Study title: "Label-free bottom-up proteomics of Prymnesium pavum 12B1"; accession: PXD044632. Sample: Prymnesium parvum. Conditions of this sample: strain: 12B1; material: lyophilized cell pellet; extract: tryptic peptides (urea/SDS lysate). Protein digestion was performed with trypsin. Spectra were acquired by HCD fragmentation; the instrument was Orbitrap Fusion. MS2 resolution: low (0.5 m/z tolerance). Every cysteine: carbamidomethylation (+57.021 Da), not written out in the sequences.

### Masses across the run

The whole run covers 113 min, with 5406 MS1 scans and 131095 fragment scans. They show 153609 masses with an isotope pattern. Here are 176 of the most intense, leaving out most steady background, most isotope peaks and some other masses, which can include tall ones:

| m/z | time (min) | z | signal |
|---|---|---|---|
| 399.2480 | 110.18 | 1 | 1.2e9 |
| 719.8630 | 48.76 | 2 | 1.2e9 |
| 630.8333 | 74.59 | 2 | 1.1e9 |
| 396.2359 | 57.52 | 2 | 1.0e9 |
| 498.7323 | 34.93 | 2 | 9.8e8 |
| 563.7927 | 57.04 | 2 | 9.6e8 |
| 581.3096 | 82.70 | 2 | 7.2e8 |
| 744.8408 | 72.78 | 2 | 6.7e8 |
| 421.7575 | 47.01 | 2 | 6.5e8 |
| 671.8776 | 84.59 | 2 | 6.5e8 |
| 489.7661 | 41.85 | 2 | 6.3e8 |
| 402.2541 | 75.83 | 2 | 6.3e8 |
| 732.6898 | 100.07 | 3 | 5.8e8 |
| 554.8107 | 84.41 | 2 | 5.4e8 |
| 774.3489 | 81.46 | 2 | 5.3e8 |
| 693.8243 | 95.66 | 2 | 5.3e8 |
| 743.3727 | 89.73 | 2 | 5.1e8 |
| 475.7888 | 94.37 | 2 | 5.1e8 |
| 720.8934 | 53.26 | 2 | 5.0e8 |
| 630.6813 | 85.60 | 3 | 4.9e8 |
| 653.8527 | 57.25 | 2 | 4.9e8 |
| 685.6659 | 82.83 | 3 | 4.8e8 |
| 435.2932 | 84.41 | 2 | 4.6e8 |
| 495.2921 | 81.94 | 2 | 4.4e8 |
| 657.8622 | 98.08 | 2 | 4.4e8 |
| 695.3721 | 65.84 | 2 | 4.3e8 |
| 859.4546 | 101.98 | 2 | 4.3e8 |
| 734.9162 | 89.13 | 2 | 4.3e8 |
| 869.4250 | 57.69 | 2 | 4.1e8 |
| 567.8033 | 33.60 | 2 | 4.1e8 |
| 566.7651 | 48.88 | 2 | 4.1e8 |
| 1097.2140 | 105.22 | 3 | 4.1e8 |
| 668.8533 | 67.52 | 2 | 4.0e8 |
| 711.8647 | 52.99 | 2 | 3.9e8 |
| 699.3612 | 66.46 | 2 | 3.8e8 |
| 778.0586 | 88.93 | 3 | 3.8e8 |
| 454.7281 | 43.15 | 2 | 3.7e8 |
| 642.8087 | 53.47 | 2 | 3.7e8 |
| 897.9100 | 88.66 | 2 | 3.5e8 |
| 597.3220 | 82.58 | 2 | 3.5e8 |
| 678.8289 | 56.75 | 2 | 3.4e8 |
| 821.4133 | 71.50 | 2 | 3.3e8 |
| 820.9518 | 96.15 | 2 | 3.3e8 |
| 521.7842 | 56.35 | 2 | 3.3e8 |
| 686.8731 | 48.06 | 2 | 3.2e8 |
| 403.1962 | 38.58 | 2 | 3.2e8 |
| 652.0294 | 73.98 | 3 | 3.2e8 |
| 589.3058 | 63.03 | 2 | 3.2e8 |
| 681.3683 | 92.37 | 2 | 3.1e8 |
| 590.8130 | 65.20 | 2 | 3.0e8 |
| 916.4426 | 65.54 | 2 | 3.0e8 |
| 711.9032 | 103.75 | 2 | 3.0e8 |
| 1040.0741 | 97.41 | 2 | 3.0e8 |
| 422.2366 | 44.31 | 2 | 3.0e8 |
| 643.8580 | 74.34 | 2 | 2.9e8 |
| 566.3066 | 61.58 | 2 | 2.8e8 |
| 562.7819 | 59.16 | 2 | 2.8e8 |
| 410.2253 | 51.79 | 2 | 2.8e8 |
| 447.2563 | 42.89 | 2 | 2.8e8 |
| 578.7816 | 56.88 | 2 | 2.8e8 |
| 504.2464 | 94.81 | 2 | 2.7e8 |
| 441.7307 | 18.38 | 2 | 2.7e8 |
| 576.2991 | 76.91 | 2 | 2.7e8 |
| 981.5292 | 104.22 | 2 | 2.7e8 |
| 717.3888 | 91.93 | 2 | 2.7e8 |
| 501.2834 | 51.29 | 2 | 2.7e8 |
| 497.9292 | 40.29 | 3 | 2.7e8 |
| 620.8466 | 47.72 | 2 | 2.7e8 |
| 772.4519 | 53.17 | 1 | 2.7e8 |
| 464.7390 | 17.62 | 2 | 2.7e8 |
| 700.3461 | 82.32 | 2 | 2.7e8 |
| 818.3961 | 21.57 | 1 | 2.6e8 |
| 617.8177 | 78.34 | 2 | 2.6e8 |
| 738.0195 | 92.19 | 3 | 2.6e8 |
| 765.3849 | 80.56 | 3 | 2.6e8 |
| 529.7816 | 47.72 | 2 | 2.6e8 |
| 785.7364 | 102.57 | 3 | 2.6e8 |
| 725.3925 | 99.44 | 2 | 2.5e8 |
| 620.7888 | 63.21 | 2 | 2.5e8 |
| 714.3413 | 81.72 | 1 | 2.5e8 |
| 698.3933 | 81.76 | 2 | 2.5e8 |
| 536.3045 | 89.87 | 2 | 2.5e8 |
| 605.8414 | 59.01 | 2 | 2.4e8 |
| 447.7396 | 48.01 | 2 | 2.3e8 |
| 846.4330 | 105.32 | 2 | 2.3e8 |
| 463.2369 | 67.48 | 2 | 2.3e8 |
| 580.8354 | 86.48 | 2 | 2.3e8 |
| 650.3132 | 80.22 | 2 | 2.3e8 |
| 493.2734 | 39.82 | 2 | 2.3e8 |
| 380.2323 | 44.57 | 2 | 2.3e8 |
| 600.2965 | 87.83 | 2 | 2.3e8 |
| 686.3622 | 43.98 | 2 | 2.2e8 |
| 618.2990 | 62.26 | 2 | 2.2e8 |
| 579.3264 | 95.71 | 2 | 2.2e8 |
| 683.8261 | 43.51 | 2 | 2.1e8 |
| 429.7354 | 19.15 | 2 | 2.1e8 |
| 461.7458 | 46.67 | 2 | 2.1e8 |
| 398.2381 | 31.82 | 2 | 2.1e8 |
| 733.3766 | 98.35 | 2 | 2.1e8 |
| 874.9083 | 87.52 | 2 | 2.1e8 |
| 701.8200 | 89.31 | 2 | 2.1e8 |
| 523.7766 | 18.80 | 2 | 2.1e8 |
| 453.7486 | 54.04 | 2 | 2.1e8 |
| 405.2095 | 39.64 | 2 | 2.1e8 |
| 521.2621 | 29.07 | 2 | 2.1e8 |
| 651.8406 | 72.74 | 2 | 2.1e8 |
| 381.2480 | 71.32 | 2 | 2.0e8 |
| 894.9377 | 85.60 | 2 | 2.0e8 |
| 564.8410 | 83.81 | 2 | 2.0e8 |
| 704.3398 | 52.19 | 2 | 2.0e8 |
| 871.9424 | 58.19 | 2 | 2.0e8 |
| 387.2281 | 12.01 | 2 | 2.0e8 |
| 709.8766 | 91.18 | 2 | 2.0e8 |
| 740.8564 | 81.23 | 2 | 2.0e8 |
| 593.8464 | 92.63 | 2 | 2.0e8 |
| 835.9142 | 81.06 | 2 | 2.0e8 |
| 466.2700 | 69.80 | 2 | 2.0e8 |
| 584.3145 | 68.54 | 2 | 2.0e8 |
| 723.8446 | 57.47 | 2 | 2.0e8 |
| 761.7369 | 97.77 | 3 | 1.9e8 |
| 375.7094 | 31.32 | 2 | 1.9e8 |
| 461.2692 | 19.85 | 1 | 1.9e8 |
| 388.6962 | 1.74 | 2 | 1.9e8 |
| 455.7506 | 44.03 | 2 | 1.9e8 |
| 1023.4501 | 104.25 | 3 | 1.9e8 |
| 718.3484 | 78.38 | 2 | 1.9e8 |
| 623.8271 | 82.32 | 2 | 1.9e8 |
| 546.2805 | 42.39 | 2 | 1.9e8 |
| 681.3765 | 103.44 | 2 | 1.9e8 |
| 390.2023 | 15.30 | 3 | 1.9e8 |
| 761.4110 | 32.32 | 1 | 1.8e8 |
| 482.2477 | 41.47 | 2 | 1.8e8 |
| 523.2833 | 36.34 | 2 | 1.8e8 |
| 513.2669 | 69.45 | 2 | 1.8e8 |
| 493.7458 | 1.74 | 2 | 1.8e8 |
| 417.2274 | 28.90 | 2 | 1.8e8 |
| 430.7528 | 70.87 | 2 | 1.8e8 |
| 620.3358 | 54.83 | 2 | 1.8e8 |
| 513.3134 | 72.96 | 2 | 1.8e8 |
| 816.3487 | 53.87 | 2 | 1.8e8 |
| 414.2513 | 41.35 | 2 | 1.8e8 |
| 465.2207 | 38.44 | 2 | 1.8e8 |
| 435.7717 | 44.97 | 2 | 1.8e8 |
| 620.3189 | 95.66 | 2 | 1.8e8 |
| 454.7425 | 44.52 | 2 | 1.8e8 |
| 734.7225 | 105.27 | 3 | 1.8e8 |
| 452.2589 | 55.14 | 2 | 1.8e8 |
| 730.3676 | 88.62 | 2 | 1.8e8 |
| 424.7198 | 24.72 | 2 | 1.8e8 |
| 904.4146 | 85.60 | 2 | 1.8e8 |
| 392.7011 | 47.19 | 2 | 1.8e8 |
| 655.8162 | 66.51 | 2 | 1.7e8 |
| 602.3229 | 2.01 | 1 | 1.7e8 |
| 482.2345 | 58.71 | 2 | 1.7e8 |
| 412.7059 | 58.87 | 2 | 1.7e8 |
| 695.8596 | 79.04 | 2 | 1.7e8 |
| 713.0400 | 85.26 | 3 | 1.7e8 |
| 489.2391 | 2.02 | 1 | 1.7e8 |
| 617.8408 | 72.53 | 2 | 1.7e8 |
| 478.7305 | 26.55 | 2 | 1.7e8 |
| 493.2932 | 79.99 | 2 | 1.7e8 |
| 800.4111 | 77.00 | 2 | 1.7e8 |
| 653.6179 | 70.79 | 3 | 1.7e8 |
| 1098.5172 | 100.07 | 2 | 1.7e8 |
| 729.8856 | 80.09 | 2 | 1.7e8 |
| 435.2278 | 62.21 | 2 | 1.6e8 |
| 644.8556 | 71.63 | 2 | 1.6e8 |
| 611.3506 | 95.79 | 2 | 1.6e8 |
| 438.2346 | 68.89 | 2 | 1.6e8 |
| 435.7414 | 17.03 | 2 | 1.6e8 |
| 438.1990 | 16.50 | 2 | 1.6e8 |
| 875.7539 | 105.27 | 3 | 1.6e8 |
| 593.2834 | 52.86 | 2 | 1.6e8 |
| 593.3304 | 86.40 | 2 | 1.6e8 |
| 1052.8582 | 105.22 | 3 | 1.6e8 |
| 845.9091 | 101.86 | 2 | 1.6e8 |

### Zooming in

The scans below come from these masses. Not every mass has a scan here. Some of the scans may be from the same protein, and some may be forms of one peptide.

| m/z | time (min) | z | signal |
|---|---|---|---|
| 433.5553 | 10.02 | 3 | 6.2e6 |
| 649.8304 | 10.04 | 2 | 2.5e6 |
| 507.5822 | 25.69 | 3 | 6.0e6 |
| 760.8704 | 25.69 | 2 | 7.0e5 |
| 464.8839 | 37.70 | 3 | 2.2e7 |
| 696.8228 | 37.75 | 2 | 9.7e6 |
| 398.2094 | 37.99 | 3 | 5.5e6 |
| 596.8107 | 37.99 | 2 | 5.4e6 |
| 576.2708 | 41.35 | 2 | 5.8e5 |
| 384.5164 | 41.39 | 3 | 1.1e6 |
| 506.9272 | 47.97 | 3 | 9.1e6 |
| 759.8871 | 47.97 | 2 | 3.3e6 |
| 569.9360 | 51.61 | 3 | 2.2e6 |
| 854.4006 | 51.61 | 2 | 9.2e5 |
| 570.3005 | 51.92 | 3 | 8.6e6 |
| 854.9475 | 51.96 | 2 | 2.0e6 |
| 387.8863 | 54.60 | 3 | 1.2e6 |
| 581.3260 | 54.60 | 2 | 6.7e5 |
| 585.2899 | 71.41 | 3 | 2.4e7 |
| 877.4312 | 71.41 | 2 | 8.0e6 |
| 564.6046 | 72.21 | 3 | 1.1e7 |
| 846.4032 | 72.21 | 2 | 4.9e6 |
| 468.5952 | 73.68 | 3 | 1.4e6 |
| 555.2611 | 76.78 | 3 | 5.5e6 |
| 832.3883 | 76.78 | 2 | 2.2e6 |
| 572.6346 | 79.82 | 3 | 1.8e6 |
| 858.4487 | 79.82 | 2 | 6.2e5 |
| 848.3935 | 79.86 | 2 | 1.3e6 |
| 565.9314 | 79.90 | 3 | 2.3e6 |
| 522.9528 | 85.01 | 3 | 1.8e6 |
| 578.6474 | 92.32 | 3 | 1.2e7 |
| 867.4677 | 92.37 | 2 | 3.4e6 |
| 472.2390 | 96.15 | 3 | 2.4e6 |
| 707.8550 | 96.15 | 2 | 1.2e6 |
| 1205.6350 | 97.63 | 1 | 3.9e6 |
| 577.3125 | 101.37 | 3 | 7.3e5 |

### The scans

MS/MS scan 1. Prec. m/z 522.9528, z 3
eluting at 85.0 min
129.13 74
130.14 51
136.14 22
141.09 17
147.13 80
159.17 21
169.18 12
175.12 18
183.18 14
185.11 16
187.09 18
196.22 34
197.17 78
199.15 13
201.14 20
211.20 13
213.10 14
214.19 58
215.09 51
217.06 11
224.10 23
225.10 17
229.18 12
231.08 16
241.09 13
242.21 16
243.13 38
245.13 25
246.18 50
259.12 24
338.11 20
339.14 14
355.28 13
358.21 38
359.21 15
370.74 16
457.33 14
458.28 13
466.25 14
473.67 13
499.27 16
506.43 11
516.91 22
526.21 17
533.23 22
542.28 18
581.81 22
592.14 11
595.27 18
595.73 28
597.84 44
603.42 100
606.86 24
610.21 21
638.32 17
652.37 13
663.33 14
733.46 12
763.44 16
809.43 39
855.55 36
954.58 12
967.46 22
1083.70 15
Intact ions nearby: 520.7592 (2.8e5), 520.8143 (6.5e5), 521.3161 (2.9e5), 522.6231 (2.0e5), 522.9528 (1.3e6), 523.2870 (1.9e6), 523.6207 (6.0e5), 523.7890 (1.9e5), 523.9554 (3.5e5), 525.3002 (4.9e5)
Peak annotations: y1 (147.13) | y2 (246.18) | y4 (506.43) | y5 (603.42) | y6++ (370.74) | y7 (855.55) | y8 (954.58) | y9 (1083.70) | y9++ (542.28) | y10++ (606.86) | y11++ (663.33) | b2 (242.21) | b3 (355.28) | y1-H2O (129.13) | y2-NH3 (229.18) | b2-H2O (224.10) | b4-H2O (466.25) | b5-H2O (595.27) | b11-H2O++ (652.37) | a2 (214.19)
Plausible peptides: {"QLLEEVDHPFIVK": "very high"}

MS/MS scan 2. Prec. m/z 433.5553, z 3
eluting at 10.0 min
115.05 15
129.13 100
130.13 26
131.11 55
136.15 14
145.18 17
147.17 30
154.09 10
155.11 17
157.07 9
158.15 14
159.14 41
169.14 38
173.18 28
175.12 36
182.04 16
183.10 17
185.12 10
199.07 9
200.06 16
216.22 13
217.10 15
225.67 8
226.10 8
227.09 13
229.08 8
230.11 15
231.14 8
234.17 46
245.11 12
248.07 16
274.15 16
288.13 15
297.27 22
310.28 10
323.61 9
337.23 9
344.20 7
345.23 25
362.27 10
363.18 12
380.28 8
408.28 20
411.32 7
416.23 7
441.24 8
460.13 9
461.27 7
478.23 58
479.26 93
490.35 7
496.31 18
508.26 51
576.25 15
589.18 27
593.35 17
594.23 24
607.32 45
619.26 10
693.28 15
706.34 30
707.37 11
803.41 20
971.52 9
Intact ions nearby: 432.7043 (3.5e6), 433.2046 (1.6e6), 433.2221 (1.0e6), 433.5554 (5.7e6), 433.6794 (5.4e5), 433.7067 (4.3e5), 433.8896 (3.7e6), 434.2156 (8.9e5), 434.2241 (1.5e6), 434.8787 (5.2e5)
Peak annotations: y1 (147.17) | y2 (234.17) | y3 (363.18) | y4 (478.23) | y5 (607.32) | y6 (706.34) | y7 (803.41) | y9 (971.52) | b2 (200.06) | b5 (496.31) | b6 (593.35) | b6++ (297.27) | b8++ (411.32) | y1-H2O (129.13) | y2-NH3 (217.10) | b2-NH3 (183.10) | b3-H2O (310.28) | b4-NH3 (408.28) | b5-NH3 (479.26) | b2-H2O or y3++ (182.04) | y6 M+1 (707.37)
Plausible peptides: {"QAKPAPVEDESK": "very high"}

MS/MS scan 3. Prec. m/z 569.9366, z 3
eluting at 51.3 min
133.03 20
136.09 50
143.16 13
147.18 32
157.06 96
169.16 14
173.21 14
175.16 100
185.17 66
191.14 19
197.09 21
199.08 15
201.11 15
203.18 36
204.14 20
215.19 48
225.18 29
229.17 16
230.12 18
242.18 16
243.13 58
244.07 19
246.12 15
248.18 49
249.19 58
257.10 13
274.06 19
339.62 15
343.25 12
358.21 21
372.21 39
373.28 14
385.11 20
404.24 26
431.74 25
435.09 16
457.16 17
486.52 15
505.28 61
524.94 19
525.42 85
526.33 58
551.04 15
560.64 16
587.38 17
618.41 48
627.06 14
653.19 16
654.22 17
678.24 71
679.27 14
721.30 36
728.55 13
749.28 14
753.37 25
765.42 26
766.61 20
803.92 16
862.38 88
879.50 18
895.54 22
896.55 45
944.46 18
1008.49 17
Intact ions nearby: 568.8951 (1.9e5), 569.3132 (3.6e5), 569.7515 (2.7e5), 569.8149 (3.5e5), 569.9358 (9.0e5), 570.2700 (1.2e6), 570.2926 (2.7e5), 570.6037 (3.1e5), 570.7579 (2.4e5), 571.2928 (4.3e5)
Peak annotations: y1 (147.18) | y2 (248.18) | y4 (404.24) | y5 (505.28) | y6 (618.41) | y7 (765.42) | y8 (879.50) | y9 (1008.49) | y13++ (753.37) | y14++ (803.92) | b2 (203.18) | b5 (587.38) | y2-H2O (230.12) | a2 (175.16)
Plausible peptides: {"TTCSHIENM(ox)ITGVTK": "very high"}

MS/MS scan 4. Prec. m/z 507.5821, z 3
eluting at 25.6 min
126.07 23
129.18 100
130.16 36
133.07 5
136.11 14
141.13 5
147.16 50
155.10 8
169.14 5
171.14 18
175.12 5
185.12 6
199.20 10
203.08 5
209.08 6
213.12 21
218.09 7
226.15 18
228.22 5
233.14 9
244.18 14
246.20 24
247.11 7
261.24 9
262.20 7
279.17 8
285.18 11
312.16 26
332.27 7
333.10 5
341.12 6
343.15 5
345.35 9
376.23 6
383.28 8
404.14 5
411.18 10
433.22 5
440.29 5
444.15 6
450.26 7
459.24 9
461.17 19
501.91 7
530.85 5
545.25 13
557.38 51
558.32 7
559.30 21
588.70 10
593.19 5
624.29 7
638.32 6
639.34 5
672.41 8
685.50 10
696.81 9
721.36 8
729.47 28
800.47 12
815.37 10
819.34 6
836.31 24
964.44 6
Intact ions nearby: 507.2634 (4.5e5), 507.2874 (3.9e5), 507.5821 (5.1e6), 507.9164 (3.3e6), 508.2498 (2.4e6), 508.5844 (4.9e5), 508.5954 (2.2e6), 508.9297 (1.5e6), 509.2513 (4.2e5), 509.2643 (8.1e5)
Peak annotations: y1 (147.16) | y2 (246.20) | y3 (345.35) | y5 (557.38) | y5++ (279.17) | y6 (685.50) | y6++ (343.15) | y7 (800.47) | y9++ (530.85) | y10++ (559.30) | y12++ (696.81) | b2 (244.18) | b3 (404.14) | b4 (461.17) | b6 (721.36) | b7 (836.31) | b8 (964.44) | b10++ (588.70) | b11++ (638.32) | y1-H2O (129.18) | y2-H2O (228.22) | b2-H2O (226.15) | b4-NH3 (444.15) | b7-NH3 (819.34) | a3 (376.23) | a4 (433.22) | immonium Y (136.11)
Plausible peptides: {"KDCGPYDKPDVVK": "very high"}

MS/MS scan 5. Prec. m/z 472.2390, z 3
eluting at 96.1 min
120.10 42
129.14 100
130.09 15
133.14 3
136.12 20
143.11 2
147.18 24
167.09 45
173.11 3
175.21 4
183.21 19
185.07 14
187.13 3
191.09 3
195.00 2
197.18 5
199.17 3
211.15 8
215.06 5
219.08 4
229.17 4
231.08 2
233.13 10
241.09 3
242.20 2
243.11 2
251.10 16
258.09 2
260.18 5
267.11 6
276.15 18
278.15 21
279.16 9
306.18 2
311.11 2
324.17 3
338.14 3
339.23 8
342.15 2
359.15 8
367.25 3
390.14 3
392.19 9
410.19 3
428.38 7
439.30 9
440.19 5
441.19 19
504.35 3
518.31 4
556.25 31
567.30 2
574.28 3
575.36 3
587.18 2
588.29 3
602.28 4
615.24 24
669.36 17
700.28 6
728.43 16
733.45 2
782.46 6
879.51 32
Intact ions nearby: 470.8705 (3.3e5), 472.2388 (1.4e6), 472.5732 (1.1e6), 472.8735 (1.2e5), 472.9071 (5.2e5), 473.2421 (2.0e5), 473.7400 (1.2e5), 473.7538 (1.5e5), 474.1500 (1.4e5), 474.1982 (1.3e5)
Peak annotations: y1 (147.18) | y2 (278.15) | y3 (441.19) | y4 (556.25) | y5 (669.36) | y6 (782.46) | y6++ (392.19) | y7 (879.51) | y8++ (504.35) | y1-H2O (129.14) | y2-H2O (260.18) | b3-H2O (390.14) | b4-H2O (518.31) | b5-H2O (615.24) | b6-H2O (728.43) | a2 (233.13) | immonium F (120.10) | immonium Y (136.12)
Plausible peptides: {"EMFKPLLDYMK": "very high"}

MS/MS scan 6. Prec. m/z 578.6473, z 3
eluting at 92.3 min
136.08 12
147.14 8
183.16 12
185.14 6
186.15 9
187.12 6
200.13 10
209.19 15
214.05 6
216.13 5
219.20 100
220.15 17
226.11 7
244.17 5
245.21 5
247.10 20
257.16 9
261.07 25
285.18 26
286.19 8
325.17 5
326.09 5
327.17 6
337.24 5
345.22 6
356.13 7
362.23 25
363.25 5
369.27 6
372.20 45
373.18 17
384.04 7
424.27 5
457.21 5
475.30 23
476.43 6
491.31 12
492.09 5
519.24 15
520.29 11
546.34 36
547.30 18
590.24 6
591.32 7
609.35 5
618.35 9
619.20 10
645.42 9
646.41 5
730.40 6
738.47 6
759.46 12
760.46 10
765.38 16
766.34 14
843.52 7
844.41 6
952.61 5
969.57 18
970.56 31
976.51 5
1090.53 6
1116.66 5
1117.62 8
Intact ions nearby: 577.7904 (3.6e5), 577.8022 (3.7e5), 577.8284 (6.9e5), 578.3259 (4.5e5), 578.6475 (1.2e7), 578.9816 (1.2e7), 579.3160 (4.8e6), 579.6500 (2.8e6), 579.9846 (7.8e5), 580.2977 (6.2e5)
Peak annotations: y1 (147.14) | y2 (261.07) | y3 (362.23) | y4 (475.30) | y5 (546.34) | y6 (645.42) | y7 (759.46) | y9 (969.57) | y10 (1116.66) | b2 (247.10) | b5 (618.35) | b6 (765.38) | y2-NH3 (244.17) | y3-NH3 (345.22) | y4-H2O (457.21) | a2 (219.20) | immonium Y (136.08) | y3 M+1 (363.25) | y4 M+1 (476.43) | y6 M+1 (646.41)
Plausible peptides: {"FVYAHFPINVALTNK": "very high"}

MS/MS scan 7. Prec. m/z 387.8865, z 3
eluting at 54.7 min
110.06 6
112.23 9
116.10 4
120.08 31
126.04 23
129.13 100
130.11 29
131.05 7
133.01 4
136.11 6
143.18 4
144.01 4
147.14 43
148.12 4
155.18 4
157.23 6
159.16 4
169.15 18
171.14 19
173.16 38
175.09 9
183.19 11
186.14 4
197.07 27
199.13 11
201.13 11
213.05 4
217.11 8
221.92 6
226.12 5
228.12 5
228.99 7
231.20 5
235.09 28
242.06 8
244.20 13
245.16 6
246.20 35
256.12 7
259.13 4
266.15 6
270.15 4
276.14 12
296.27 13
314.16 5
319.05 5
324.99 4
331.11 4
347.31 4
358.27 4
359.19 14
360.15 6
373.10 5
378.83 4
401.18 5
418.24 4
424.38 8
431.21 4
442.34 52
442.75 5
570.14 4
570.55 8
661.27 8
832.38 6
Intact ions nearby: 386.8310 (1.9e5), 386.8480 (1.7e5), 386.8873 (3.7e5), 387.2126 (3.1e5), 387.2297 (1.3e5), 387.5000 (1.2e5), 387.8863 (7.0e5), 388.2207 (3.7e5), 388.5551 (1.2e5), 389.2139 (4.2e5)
Peak annotations: y1 (147.14) | y2 (246.20) | y3++ (173.16) | y4 (442.34) | y5 (570.55) | y6++ (359.19) | b2 (217.11) | y1-H2O (129.13) | b2-H2O (199.13) | immonium F (120.08)
Plausible peptides: {"ESIDFKPVVK": "very high"}

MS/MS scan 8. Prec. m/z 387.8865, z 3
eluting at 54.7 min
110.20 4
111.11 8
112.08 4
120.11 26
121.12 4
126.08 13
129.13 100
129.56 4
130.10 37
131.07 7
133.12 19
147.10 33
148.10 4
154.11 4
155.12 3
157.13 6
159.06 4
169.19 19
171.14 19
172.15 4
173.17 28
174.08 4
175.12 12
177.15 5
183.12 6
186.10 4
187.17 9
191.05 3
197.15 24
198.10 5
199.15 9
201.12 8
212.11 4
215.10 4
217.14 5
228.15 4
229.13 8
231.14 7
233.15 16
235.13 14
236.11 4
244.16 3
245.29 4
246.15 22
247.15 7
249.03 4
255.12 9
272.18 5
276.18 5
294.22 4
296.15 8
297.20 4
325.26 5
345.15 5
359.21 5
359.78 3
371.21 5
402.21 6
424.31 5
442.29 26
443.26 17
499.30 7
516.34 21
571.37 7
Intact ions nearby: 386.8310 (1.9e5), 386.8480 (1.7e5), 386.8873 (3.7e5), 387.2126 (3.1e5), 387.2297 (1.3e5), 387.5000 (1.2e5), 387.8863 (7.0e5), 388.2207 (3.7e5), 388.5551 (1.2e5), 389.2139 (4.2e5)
Same precursor as scan 7 and at about the same time. Shared peaks include that scan's b2, y1, y2, y3++ and y4.
Peak annotations: y1 (147.10) | y2 (246.15) | y3++ (173.17) | y4 (442.29) | b2 (217.14) | y1-H2O (129.13) | y2-NH3 (229.13) | b2-H2O (199.15) | immonium F (120.11)
Plausible peptides: {"ESIDFKPVVK": "very high"}

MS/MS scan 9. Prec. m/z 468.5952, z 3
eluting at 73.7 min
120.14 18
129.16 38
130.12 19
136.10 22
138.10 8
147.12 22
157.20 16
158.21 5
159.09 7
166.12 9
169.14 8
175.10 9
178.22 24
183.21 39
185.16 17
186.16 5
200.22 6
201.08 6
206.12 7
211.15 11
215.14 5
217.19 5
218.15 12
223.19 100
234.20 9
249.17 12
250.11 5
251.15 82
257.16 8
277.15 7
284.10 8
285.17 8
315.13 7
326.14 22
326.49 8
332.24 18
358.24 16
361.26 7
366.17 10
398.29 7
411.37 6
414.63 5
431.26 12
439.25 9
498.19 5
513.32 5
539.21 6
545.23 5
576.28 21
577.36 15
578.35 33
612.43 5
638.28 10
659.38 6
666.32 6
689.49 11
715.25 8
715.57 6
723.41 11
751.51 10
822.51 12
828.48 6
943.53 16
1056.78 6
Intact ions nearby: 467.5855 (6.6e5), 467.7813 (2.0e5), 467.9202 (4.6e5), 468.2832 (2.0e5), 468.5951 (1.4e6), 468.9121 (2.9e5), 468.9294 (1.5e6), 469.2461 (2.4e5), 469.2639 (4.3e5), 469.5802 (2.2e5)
Peak annotations: y1 (147.12) | y2 (218.15) | y3 (332.24) | y4 (431.26) | y5 (578.35) | y6 (715.25) | y6++ (358.24) | y7 (828.48) | y8 (943.53) | b2 (251.15) | b3++ (175.10) | b5 (576.28) | b6 (689.49) | y1-H2O (129.16) | y2-H2O (200.22) | a2 (223.19) | immonium F (120.14)
Plausible peptides: {"HLPIDLHFVNAK": "very high"}

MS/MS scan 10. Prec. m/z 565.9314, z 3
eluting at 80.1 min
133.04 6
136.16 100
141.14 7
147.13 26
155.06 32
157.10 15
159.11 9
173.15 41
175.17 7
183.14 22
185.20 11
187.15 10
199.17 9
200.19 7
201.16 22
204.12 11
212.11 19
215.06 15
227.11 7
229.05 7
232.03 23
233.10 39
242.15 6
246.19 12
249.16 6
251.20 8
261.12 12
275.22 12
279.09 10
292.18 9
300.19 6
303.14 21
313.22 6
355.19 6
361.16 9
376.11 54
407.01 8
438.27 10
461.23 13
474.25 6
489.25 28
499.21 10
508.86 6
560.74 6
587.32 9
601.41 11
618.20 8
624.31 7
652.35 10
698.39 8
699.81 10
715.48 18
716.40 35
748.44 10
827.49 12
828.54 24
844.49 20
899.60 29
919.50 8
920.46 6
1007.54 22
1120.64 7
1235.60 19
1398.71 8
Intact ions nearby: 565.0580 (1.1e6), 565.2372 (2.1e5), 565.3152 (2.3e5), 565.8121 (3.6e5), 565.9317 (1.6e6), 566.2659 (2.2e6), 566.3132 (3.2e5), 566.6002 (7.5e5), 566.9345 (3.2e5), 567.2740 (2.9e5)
Peak annotations: y1 (147.13) | y2 (275.22) | y3 (438.27) | y4 (601.41) | y5 (716.40) | y6 (844.49) | y7 (1007.54) | y8 (1120.64) | y8++ (560.74) | y9 (1235.60) | y9++ (618.20) | y10 (1398.71) | y10++ (699.81) | y11++ (748.44) | b2 (201.16) | b4 (461.23) | y5-H2O (698.39) | b2-H2O (183.14) | a2 (173.15) | immonium Y (136.16)
Plausible peptides: {"EAPYDLYQDYYKK": "very high"}

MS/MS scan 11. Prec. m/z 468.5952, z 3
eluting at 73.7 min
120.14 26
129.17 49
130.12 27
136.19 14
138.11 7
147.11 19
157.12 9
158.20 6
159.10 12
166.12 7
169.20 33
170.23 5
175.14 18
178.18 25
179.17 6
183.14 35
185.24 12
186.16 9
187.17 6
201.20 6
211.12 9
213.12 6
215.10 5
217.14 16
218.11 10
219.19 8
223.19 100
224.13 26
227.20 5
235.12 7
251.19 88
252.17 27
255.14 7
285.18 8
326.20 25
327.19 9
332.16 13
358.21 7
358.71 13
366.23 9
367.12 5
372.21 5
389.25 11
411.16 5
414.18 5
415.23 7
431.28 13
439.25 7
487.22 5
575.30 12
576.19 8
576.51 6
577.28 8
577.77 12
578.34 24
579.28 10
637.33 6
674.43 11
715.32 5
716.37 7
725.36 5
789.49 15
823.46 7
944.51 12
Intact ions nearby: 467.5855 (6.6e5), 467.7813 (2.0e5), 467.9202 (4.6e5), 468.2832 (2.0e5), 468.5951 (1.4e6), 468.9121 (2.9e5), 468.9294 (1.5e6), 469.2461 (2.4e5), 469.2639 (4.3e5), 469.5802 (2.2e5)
The same precursor as scan 9 and at about the same time. Recurring here: scan 9's b2, y1, y2, y3, y4, y5 and y6.
Peak annotations: y1 (147.11) | y2 (218.11) | y3 (332.16) | y4 (431.28) | y5 (578.34) | y6 (715.32) | y10++ (577.77) | b2 (251.19) | b8++ (487.22) | y1-H2O (129.17) | y2-NH3 (201.20) | a2 (223.19) | immonium F (120.14) | y5 M+1 (579.28)
Plausible peptides: {"HLPIDLHFVNAK": "very high"}

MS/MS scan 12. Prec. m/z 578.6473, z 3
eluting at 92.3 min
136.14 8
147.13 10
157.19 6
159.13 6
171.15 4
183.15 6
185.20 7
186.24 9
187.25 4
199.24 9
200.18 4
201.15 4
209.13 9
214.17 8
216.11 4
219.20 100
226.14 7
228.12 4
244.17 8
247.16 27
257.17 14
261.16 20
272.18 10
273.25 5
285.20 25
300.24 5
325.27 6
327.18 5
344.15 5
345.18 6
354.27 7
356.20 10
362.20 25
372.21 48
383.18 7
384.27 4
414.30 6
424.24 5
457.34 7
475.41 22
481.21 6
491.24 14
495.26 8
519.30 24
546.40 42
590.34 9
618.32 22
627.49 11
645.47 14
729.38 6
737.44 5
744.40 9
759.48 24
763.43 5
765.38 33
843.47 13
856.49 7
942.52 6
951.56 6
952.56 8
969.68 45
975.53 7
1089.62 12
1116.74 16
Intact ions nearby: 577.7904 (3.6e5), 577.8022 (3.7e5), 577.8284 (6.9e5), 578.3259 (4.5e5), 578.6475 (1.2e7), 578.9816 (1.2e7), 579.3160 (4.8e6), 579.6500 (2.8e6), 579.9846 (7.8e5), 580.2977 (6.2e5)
Same precursor as scan 6 and at about the same time. Recurring here: scan 6's y2, y3, y4, y5, y6, y7, y9 and y10.
Peak annotations: y1 (147.13) | y2 (261.16) | y3 (362.20) | y4 (475.41) | y5 (546.40) | y6 (645.47) | y7 (759.48) | y9 (969.68) | y10 (1116.74) | y13++ (744.40) | b2 (247.16) | b4 (481.21) | b5 (618.32) | b6 (765.38) | b8 (975.53) | b9 (1089.62) | y2-NH3 (244.17) | y3-H2O (344.15) | y3-NH3 (345.18) | y4-H2O (457.34) | y9-H2O (951.56) | y9-NH3 (952.56) | a2 (219.20) | a5 (590.34) | y11++ or y6-H2O (627.49) | immonium Y (136.14)
Plausible peptides: {"FVYAHFPINVALTNK": "very high"}

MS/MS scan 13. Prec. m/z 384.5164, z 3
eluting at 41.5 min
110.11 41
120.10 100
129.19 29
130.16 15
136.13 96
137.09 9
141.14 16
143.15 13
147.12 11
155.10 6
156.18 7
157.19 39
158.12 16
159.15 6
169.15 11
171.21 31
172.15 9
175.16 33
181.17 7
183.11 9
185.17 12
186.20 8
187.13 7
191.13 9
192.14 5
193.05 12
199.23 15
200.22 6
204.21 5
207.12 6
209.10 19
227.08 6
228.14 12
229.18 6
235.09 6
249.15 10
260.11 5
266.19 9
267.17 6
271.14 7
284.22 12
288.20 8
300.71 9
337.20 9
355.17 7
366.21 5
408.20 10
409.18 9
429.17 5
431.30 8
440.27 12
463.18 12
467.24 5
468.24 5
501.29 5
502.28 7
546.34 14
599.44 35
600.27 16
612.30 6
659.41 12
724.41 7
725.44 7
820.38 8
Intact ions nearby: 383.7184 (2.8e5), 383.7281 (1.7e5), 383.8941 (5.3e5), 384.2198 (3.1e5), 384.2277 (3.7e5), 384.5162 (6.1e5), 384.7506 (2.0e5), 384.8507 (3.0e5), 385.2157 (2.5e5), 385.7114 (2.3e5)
Peak annotations: y1 (175.16) | y3 (463.18) | y4++ (300.71) | y6 (820.38) | y7++ (467.24) | y1-H2O (157.19) | a2 (191.13) | immonium H (110.11) | immonium F (120.10) | immonium Y (136.13)
Plausible peptides: {"FALGYHQCR": "very high"}

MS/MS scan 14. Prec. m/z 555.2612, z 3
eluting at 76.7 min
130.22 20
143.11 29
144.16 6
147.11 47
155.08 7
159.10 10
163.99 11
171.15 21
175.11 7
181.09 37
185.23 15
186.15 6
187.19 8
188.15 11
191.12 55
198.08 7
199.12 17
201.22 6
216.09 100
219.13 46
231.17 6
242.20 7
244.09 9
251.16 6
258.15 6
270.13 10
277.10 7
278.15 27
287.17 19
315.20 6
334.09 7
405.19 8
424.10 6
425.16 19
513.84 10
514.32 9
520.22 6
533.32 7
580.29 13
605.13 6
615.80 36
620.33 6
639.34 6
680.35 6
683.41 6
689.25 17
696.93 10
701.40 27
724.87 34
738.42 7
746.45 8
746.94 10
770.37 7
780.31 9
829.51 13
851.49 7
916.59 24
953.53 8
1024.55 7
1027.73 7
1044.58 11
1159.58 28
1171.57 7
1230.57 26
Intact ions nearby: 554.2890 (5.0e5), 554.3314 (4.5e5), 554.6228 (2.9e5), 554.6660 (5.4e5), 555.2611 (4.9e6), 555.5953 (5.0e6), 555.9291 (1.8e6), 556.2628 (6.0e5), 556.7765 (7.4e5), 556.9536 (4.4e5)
Peak annotations: y1 (147.11) | y2 (278.15) | y3 (425.16) | y5 (701.40) | y6 (829.51) | y7 (916.59) | y8 (1044.58) | y9 (1159.58) | y9++ (580.29) | y10 (1230.57) | y10++ (615.80) | y11++ (689.25) | y12++ (724.87) | b2 (216.09) | b3 (287.17) | y5-H2O (683.41) | y8-H2O++ (513.84) | y11-H2O++ (680.35) | b2-H2O (198.08) | b2-NH3 (199.12) | b3-NH3 (270.13) | a2 (188.15)
Plausible peptides: {"SQAFADQSKFEFMK": "very high"}

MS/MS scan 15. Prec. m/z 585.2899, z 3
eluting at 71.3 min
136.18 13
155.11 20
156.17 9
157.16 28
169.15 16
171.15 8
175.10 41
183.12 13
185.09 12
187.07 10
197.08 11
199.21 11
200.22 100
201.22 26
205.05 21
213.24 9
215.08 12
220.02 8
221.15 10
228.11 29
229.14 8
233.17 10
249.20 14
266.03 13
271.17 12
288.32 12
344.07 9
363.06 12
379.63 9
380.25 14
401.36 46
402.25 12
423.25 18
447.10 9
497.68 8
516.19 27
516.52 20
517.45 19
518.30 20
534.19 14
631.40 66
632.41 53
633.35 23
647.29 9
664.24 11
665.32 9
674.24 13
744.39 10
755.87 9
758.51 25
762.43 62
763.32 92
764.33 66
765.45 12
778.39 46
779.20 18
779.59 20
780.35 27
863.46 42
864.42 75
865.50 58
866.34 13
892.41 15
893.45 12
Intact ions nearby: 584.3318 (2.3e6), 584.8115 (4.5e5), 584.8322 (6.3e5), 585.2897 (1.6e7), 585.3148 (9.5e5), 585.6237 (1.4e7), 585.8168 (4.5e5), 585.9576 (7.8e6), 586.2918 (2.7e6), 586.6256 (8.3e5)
Peak annotations: y1 (175.10) | y2 (288.32) | y3 (401.36) | y5 (631.40) | y6 (762.43) | y7 (863.46) | b2 (228.11) | b7 (778.39) | y1-H2O (157.16) | y2-NH3 (271.17) | y6-H2O (744.39) | b6-NH3 (647.29) | a2 (200.22) | y3 M+1 (402.25) | b7 M+1 (779.20)
Plausible peptides: {"NIQHNGNITMDDIIR": "very high"}

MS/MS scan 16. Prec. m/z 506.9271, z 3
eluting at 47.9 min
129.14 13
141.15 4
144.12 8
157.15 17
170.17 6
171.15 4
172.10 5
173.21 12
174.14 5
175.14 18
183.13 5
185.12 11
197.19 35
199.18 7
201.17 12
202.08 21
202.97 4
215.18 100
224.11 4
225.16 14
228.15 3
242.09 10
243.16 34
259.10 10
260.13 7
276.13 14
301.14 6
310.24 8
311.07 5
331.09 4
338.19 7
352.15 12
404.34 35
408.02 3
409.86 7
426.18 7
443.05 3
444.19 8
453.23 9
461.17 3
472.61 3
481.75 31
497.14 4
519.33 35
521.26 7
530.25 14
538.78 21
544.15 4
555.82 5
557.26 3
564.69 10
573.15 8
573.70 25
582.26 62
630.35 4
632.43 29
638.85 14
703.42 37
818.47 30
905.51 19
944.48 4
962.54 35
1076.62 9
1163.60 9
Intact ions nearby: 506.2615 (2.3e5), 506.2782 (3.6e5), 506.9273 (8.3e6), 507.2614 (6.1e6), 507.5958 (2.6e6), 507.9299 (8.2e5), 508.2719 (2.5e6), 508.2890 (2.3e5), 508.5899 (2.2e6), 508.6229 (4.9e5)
Peak annotations: y1 (175.14) | y2 (276.13) | y3 (404.34) | y4 (519.33) | y5 (632.43) | y6 (703.42) | y6++ (352.15) | y7 (818.47) | y7++ (409.86) | y8 (905.51) | y8++ (453.23) | y9 (962.54) | y9++ (481.75) | y10 (1076.62) | y10++ (538.78) | y11 (1163.60) | y11++ (582.26) | y12++ (638.85) | b2 (243.16) | b5 (557.26) | y1-H2O (157.15) | y2-NH3 (259.10) | y9-H2O (944.48) | b2-H2O (225.16) | b3-H2O (338.19) | a2 (215.18) | y10-NH3++ or y10-H2O++ (530.25)
Plausible peptides: {"ELISNGSDALDKTR": "very high"}

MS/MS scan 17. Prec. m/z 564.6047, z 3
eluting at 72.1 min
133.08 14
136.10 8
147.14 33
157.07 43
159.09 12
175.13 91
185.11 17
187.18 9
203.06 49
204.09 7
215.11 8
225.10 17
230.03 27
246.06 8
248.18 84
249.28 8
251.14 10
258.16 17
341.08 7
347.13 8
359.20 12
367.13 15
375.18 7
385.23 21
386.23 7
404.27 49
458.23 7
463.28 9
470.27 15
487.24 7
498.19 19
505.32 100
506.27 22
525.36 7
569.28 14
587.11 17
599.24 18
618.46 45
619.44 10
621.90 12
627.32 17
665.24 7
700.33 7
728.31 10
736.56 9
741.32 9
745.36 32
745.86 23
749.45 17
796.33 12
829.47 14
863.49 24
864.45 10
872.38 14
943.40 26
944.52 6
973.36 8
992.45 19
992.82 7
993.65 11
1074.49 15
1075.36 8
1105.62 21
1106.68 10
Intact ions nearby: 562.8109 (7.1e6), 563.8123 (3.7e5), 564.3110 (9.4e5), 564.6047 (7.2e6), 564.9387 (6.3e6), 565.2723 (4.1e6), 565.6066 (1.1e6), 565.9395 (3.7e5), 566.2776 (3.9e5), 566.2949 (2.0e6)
Against scan 3, this peptide measures about 16.00 Da lighter. Shared peaks include scan 3's b2, b5, y1, y2, y4, y5 and y6. Shifted by that mass, divided by the ion's charge: that scan's y7 to 749.45, y8 to 863.49, y9 to 992.45, y13++ to 745.36, y14++ to 796.33.
Peak annotations: y1 (147.14) | y2 (248.18) | y3 (347.13) | y4 (404.27) | y5 (505.32) | y6 (618.46) | y7 (749.45) | y7++ (375.18) | y8 (863.49) | y9 (992.45) | y10 (1105.62) | y11++ (621.90) | y12++ (665.24) | y13++ (745.36) | y14++ (796.33) | b2 (203.06) | b5 (587.11) | b6 (700.33) | b7 (829.47) | b8 (943.40) | b9 (1074.49) | y5-H2O (487.24) | y13-H2O++ (736.56) | b2-H2O (185.11) | b5-H2O (569.28) | b8-H2O++ (463.28) | a2 (175.13) | y5 M+1 (506.27) | y6 M+1 (619.44) | y8 M+1 (864.45) | b8 M+1 (944.52) | b9 M+1 (1075.36) | y10 M+1 (1106.68)
Plausible peptides: {"TTCSHIENMITGVTK": "very high"}

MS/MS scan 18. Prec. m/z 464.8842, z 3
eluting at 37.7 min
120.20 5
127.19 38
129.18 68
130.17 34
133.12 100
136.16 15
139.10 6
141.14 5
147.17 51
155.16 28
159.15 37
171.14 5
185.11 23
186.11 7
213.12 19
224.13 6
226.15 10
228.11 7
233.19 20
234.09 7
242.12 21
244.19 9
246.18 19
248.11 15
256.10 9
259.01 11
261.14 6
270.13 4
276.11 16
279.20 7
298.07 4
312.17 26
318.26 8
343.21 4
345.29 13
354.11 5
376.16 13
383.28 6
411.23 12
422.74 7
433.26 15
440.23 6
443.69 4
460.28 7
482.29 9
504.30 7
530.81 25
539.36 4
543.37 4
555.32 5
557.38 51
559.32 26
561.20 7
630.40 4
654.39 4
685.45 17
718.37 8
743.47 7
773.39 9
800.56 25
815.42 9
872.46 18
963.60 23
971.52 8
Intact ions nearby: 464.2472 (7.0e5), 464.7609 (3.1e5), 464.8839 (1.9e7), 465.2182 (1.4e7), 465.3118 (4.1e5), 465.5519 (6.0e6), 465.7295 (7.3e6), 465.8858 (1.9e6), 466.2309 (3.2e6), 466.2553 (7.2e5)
Compared with scan 4, this peptide measures about 128.09 Da lighter. Recurring here: scan 4's y3, y5, y5++, y6, y6++, y7, y9++ and y10++. Shifted by that mass: scan 4's b3 to 276.11 (b2 here).
Peak annotations: y1 (147.17) | y2 (246.18) | y3 (345.29) | y4 (460.28) | y5 (557.38) | y5++ (279.20) | y6 (685.45) | y6++ (343.21) | y7 (800.56) | y8 (963.60) | y8++ (482.29) | y9++ (530.81) | y10++ (559.32) | b2 (276.11) | y1-H2O (129.18) | y5-H2O (539.36) | y11-H2O++ (630.40) | a2 (248.11) | immonium Y (136.16)
Plausible peptides: {"DCGPYDKPDVVK": "very high"}

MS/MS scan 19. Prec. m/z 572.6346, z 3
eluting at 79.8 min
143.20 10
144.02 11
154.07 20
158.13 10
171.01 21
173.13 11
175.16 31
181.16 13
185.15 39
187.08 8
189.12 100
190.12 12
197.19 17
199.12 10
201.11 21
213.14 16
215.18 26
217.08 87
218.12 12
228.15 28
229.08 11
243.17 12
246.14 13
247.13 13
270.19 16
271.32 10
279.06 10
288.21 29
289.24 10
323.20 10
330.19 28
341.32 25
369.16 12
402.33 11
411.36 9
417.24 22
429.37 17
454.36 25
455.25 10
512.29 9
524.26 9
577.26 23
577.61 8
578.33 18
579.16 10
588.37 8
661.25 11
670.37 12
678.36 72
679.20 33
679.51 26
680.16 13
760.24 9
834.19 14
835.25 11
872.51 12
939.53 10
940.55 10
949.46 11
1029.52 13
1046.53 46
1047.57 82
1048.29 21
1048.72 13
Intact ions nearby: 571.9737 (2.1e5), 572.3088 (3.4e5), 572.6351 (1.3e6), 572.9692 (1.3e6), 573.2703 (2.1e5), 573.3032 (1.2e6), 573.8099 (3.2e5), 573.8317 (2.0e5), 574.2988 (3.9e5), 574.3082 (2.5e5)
Peak annotations: y1 (175.16) | y2 (288.21) | y3 (417.24) | y4 (577.26) | y5 (678.36) | y8 (949.46) | y9 (1046.53) | b2 (217.08) | b3 (330.19) | b6 (670.37) | b9 (939.53) | y1-NH3 (158.13) | y9-NH3 (1029.52) | b2-H2O (199.12) | a2 (189.12) | y5 M+1 (679.20)
Plausible peptides: {"SELVKIPDGVTCEIR": "very high"}

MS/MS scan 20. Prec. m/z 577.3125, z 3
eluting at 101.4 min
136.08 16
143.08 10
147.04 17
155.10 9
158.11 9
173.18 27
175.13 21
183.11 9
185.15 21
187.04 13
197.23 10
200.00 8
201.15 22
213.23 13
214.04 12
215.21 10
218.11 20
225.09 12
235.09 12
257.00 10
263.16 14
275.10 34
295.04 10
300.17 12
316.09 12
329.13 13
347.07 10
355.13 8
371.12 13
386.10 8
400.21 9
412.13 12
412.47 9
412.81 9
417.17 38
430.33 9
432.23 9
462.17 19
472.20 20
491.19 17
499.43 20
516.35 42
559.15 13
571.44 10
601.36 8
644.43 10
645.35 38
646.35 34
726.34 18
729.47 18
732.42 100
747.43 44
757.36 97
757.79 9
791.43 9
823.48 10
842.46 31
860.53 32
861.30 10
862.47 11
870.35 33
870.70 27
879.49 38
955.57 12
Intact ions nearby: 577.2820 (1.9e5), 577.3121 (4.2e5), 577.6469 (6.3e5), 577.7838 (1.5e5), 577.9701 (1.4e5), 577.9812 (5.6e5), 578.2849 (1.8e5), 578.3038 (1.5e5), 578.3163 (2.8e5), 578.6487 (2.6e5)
Peak annotations: y1 (147.04) | y2 (218.11) | y3 (347.07) | y4 (462.17) | y6 (646.35) | y7 (747.43) | y8 (860.53) | b4 (472.20) | b7 (757.36) | b8 (870.35) | y3-H2O or a3 (329.13)
Plausible peptides: {"LRSDVEGILTAIDEAK": "very high"}

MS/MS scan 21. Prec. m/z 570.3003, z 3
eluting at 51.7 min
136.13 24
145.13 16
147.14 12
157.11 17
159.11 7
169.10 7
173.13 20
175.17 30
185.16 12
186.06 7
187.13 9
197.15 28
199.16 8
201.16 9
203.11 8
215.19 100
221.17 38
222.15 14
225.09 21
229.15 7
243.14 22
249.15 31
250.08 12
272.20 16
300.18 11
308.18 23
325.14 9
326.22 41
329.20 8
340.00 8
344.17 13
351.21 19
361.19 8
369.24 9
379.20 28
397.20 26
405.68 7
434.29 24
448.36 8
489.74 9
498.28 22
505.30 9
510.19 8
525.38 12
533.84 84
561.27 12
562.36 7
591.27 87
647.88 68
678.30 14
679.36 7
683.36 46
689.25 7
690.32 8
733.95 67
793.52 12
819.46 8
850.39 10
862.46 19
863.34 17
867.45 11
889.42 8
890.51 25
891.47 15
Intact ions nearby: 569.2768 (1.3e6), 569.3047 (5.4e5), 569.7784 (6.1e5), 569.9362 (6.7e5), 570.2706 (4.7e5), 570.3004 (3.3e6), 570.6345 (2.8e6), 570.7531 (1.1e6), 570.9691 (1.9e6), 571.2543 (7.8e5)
Peak annotations: y1 (175.17) | y2 (272.20) | y4 (525.38) | y7++ (405.68) | y8 (867.45) | y8++ (434.29) | y9++ (498.28) | y10++ (533.84) | y11++ (591.27) | y12++ (647.88) | y13++ (683.36) | y14++ (733.95) | b2 (243.14) | b3 (344.17) | y1-H2O (157.11) | y7-NH3 (793.52) | b2-H2O (225.09) | b3-H2O (326.22) | b4-H2O (397.20) | b5-H2O (510.19) | a2 (215.19)
Plausible peptides: {"ELTALDAQGPSTPRPR": "very high"}

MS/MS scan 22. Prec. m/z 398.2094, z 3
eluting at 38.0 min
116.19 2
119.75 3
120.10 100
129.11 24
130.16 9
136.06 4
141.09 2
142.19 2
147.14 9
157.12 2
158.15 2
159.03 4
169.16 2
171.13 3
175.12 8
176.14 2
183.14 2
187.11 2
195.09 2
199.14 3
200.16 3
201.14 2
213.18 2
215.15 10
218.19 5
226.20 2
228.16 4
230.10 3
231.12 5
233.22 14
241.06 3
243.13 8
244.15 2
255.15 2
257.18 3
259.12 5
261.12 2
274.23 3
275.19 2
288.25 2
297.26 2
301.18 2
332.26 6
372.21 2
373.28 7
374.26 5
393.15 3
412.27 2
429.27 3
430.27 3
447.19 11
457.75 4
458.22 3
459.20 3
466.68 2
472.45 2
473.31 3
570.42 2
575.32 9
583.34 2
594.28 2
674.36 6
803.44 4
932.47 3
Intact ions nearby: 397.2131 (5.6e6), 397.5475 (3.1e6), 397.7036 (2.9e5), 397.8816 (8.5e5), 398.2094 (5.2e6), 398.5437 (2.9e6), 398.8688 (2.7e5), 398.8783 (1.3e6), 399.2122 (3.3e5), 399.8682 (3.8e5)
Peak annotations: y1 (147.14) | y2 (218.19) | y3 (332.26) | y4 (447.19) | y5 (575.32) | y6 (674.36) | y7 (803.44) | y8 (932.47) | b2 (261.12) | y1-H2O (129.11) | y2-H2O (200.16) | y4-H2O (429.27) | y4-H2O++ (215.15) | b2-H2O (243.13) | b3-H2O (372.21) | a2 (233.22) | immonium F (120.10)
Plausible peptides: {"FLEEVKDNAK": "very high"}

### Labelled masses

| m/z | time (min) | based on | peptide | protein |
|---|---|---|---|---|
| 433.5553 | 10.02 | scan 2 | QAKPAPVEDESK | Ribosome biogenesis protein NOP53 (A0AB34IL11) |
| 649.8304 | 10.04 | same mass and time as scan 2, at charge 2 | QAKPAPVEDESK | Ribosome biogenesis protein NOP53 (A0AB34IL11) |
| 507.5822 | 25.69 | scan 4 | KDCGPYDKPDVVK | 40S ribosomal protein S15 (A0AB34JMX0) |
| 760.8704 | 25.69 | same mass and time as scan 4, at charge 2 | KDCGPYDKPDVVK | 40S ribosomal protein S15 (A0AB34JMX0) |
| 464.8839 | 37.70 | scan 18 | DCGPYDKPDVVK | 40S ribosomal protein S15 (A0AB34JMX0) |
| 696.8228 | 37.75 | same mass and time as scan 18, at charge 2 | DCGPYDKPDVVK | 40S ribosomal protein S15 (A0AB34JMX0) |
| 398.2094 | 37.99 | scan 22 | FLEEVKDNAK | GS catalytic domain-containing protein (A0AB34IBY2) |
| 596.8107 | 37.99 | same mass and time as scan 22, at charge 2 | FLEEVKDNAK | GS catalytic domain-containing protein (A0AB34IBY2) |
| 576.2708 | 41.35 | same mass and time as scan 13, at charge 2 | FALGYHQCR | Glucosidase II subunit alpha (A0AB34ISS0) |
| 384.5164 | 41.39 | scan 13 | FALGYHQCR | Glucosidase II subunit alpha (A0AB34ISS0) |
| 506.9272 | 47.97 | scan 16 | ELISNGSDALDKTR | Histidine kinase/HSP90-like ATPase domain-containing protein (A0AB34ICA3) |
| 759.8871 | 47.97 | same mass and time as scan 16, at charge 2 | ELISNGSDALDKTR | Histidine kinase/HSP90-like ATPase domain-containing protein (A0AB34ICA3) |
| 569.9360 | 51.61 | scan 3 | TTCSHIENM(ox)ITGVTK | Large ribosomal subunit protein uL6 alpha-beta domain-containing protein (A0AB34JEE3) |
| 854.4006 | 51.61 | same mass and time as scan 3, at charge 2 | TTCSHIENM(ox)ITGVTK | Large ribosomal subunit protein uL6 alpha-beta domain-containing protein (A0AB34JEE3) |
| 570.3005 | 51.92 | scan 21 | ELTALDAQGPSTPRPR | Ribosome biogenesis protein NOP53 (A0AB34IL11) |
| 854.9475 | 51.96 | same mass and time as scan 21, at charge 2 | ELTALDAQGPSTPRPR | Ribosome biogenesis protein NOP53 (A0AB34IL11) |
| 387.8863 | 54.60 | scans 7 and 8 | ESIDFKPVVK | Inositol 1,4,5-trisphosphate receptor (A0AB34IS99) |
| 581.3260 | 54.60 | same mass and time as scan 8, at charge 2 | ESIDFKPVVK | Inositol 1,4,5-trisphosphate receptor (A0AB34IS99) |
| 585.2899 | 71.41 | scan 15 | NIQHNGNITMDDIIR | 60S ribosomal protein L12 (A0AB34IRQ7) |
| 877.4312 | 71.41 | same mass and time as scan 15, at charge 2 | NIQHNGNITMDDIIR | 60S ribosomal protein L12 (A0AB34IRQ7) |
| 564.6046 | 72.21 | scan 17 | TTCSHIENMITGVTK | Large ribosomal subunit protein uL6 alpha-beta domain-containing protein (A0AB34JEE3) |
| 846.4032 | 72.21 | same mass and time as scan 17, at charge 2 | TTCSHIENMITGVTK | Large ribosomal subunit protein uL6 alpha-beta domain-containing protein (A0AB34JEE3) |
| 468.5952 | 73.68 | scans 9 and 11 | HLPIDLHFVNAK | Large ribosomal subunit protein uL6 alpha-beta domain-containing protein (A0AB34JEE3) |
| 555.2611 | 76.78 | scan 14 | SQAFADQSKFEFMK | Histidine kinase/HSP90-like ATPase domain-containing protein (A0AB34ICA3) |
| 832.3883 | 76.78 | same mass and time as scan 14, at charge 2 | SQAFADQSKFEFMK | Histidine kinase/HSP90-like ATPase domain-containing protein (A0AB34ICA3) |
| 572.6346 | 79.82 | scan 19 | SELVKIPDGVTCEIR | Large ribosomal subunit protein uL6 alpha-beta domain-containing protein (A0AB34JEE3) |
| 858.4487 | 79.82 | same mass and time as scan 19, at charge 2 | SELVKIPDGVTCEIR | Large ribosomal subunit protein uL6 alpha-beta domain-containing protein (A0AB34JEE3) |
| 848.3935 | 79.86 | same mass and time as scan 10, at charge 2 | EAPYDLYQDYYKK | Histidine kinase/HSP90-like ATPase domain-containing protein (A0AB34ICA3) |
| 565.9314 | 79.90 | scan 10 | EAPYDLYQDYYKK | Histidine kinase/HSP90-like ATPase domain-containing protein (A0AB34ICA3) |
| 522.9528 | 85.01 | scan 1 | QLLEEVDHPFIVK | cGMP-dependent protein kinase (A0AB34IRN6) |
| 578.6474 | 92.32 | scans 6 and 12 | FVYAHFPINVALTNK | Large ribosomal subunit protein uL6 alpha-beta domain-containing protein (A0AB34JEE3) |
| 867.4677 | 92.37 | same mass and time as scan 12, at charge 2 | FVYAHFPINVALTNK | Large ribosomal subunit protein uL6 alpha-beta domain-containing protein (A0AB34JEE3) |
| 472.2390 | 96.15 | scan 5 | EMFKPLLDYMK | Histidine kinase/HSP90-like ATPase domain-containing protein (A0AB34ICA3) |
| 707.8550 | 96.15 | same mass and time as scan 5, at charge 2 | EMFKPLLDYMK | Histidine kinase/HSP90-like ATPase domain-containing protein (A0AB34ICA3) |
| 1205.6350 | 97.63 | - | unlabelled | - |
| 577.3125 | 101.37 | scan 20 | LRSDVEGILTAIDEAK | ATP-grasp domain-containing protein (A0AB34JRC0) |

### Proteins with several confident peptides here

- Scans 2 and 21: 2 peptides of Ribosome biogenesis protein NOP53 (AB1Y20_013265, A0AB34IL11). These scans cover residues 224-235 and 255-270 of its 305 residues.
- Scans 3, 6, 9, 11, 12, 17 and 19: 4 peptides of Large ribosomal subunit protein uL6 alpha-beta domain-containing protein (AB1Y20_003292, A0AB34JEE3). These scans cover residues 7-21, 40-51, 70-84 and 92-106 of its 188 residues.
- Scans 4 and 18: 2 peptides of 40S ribosomal protein S15 (AB1Y20_017524, A0AB34JMX0). These scans cover residues 70-82 of its 150 residues.
- Scans 5, 10, 14 and 16: 4 peptides of Histidine kinase/HSP90-like ATPase domain-containing protein (AB1Y20_016656, A0AB34ICA3). These scans cover residues 78-91, 369-381, 621-631 and 671-684 of its 789 residues.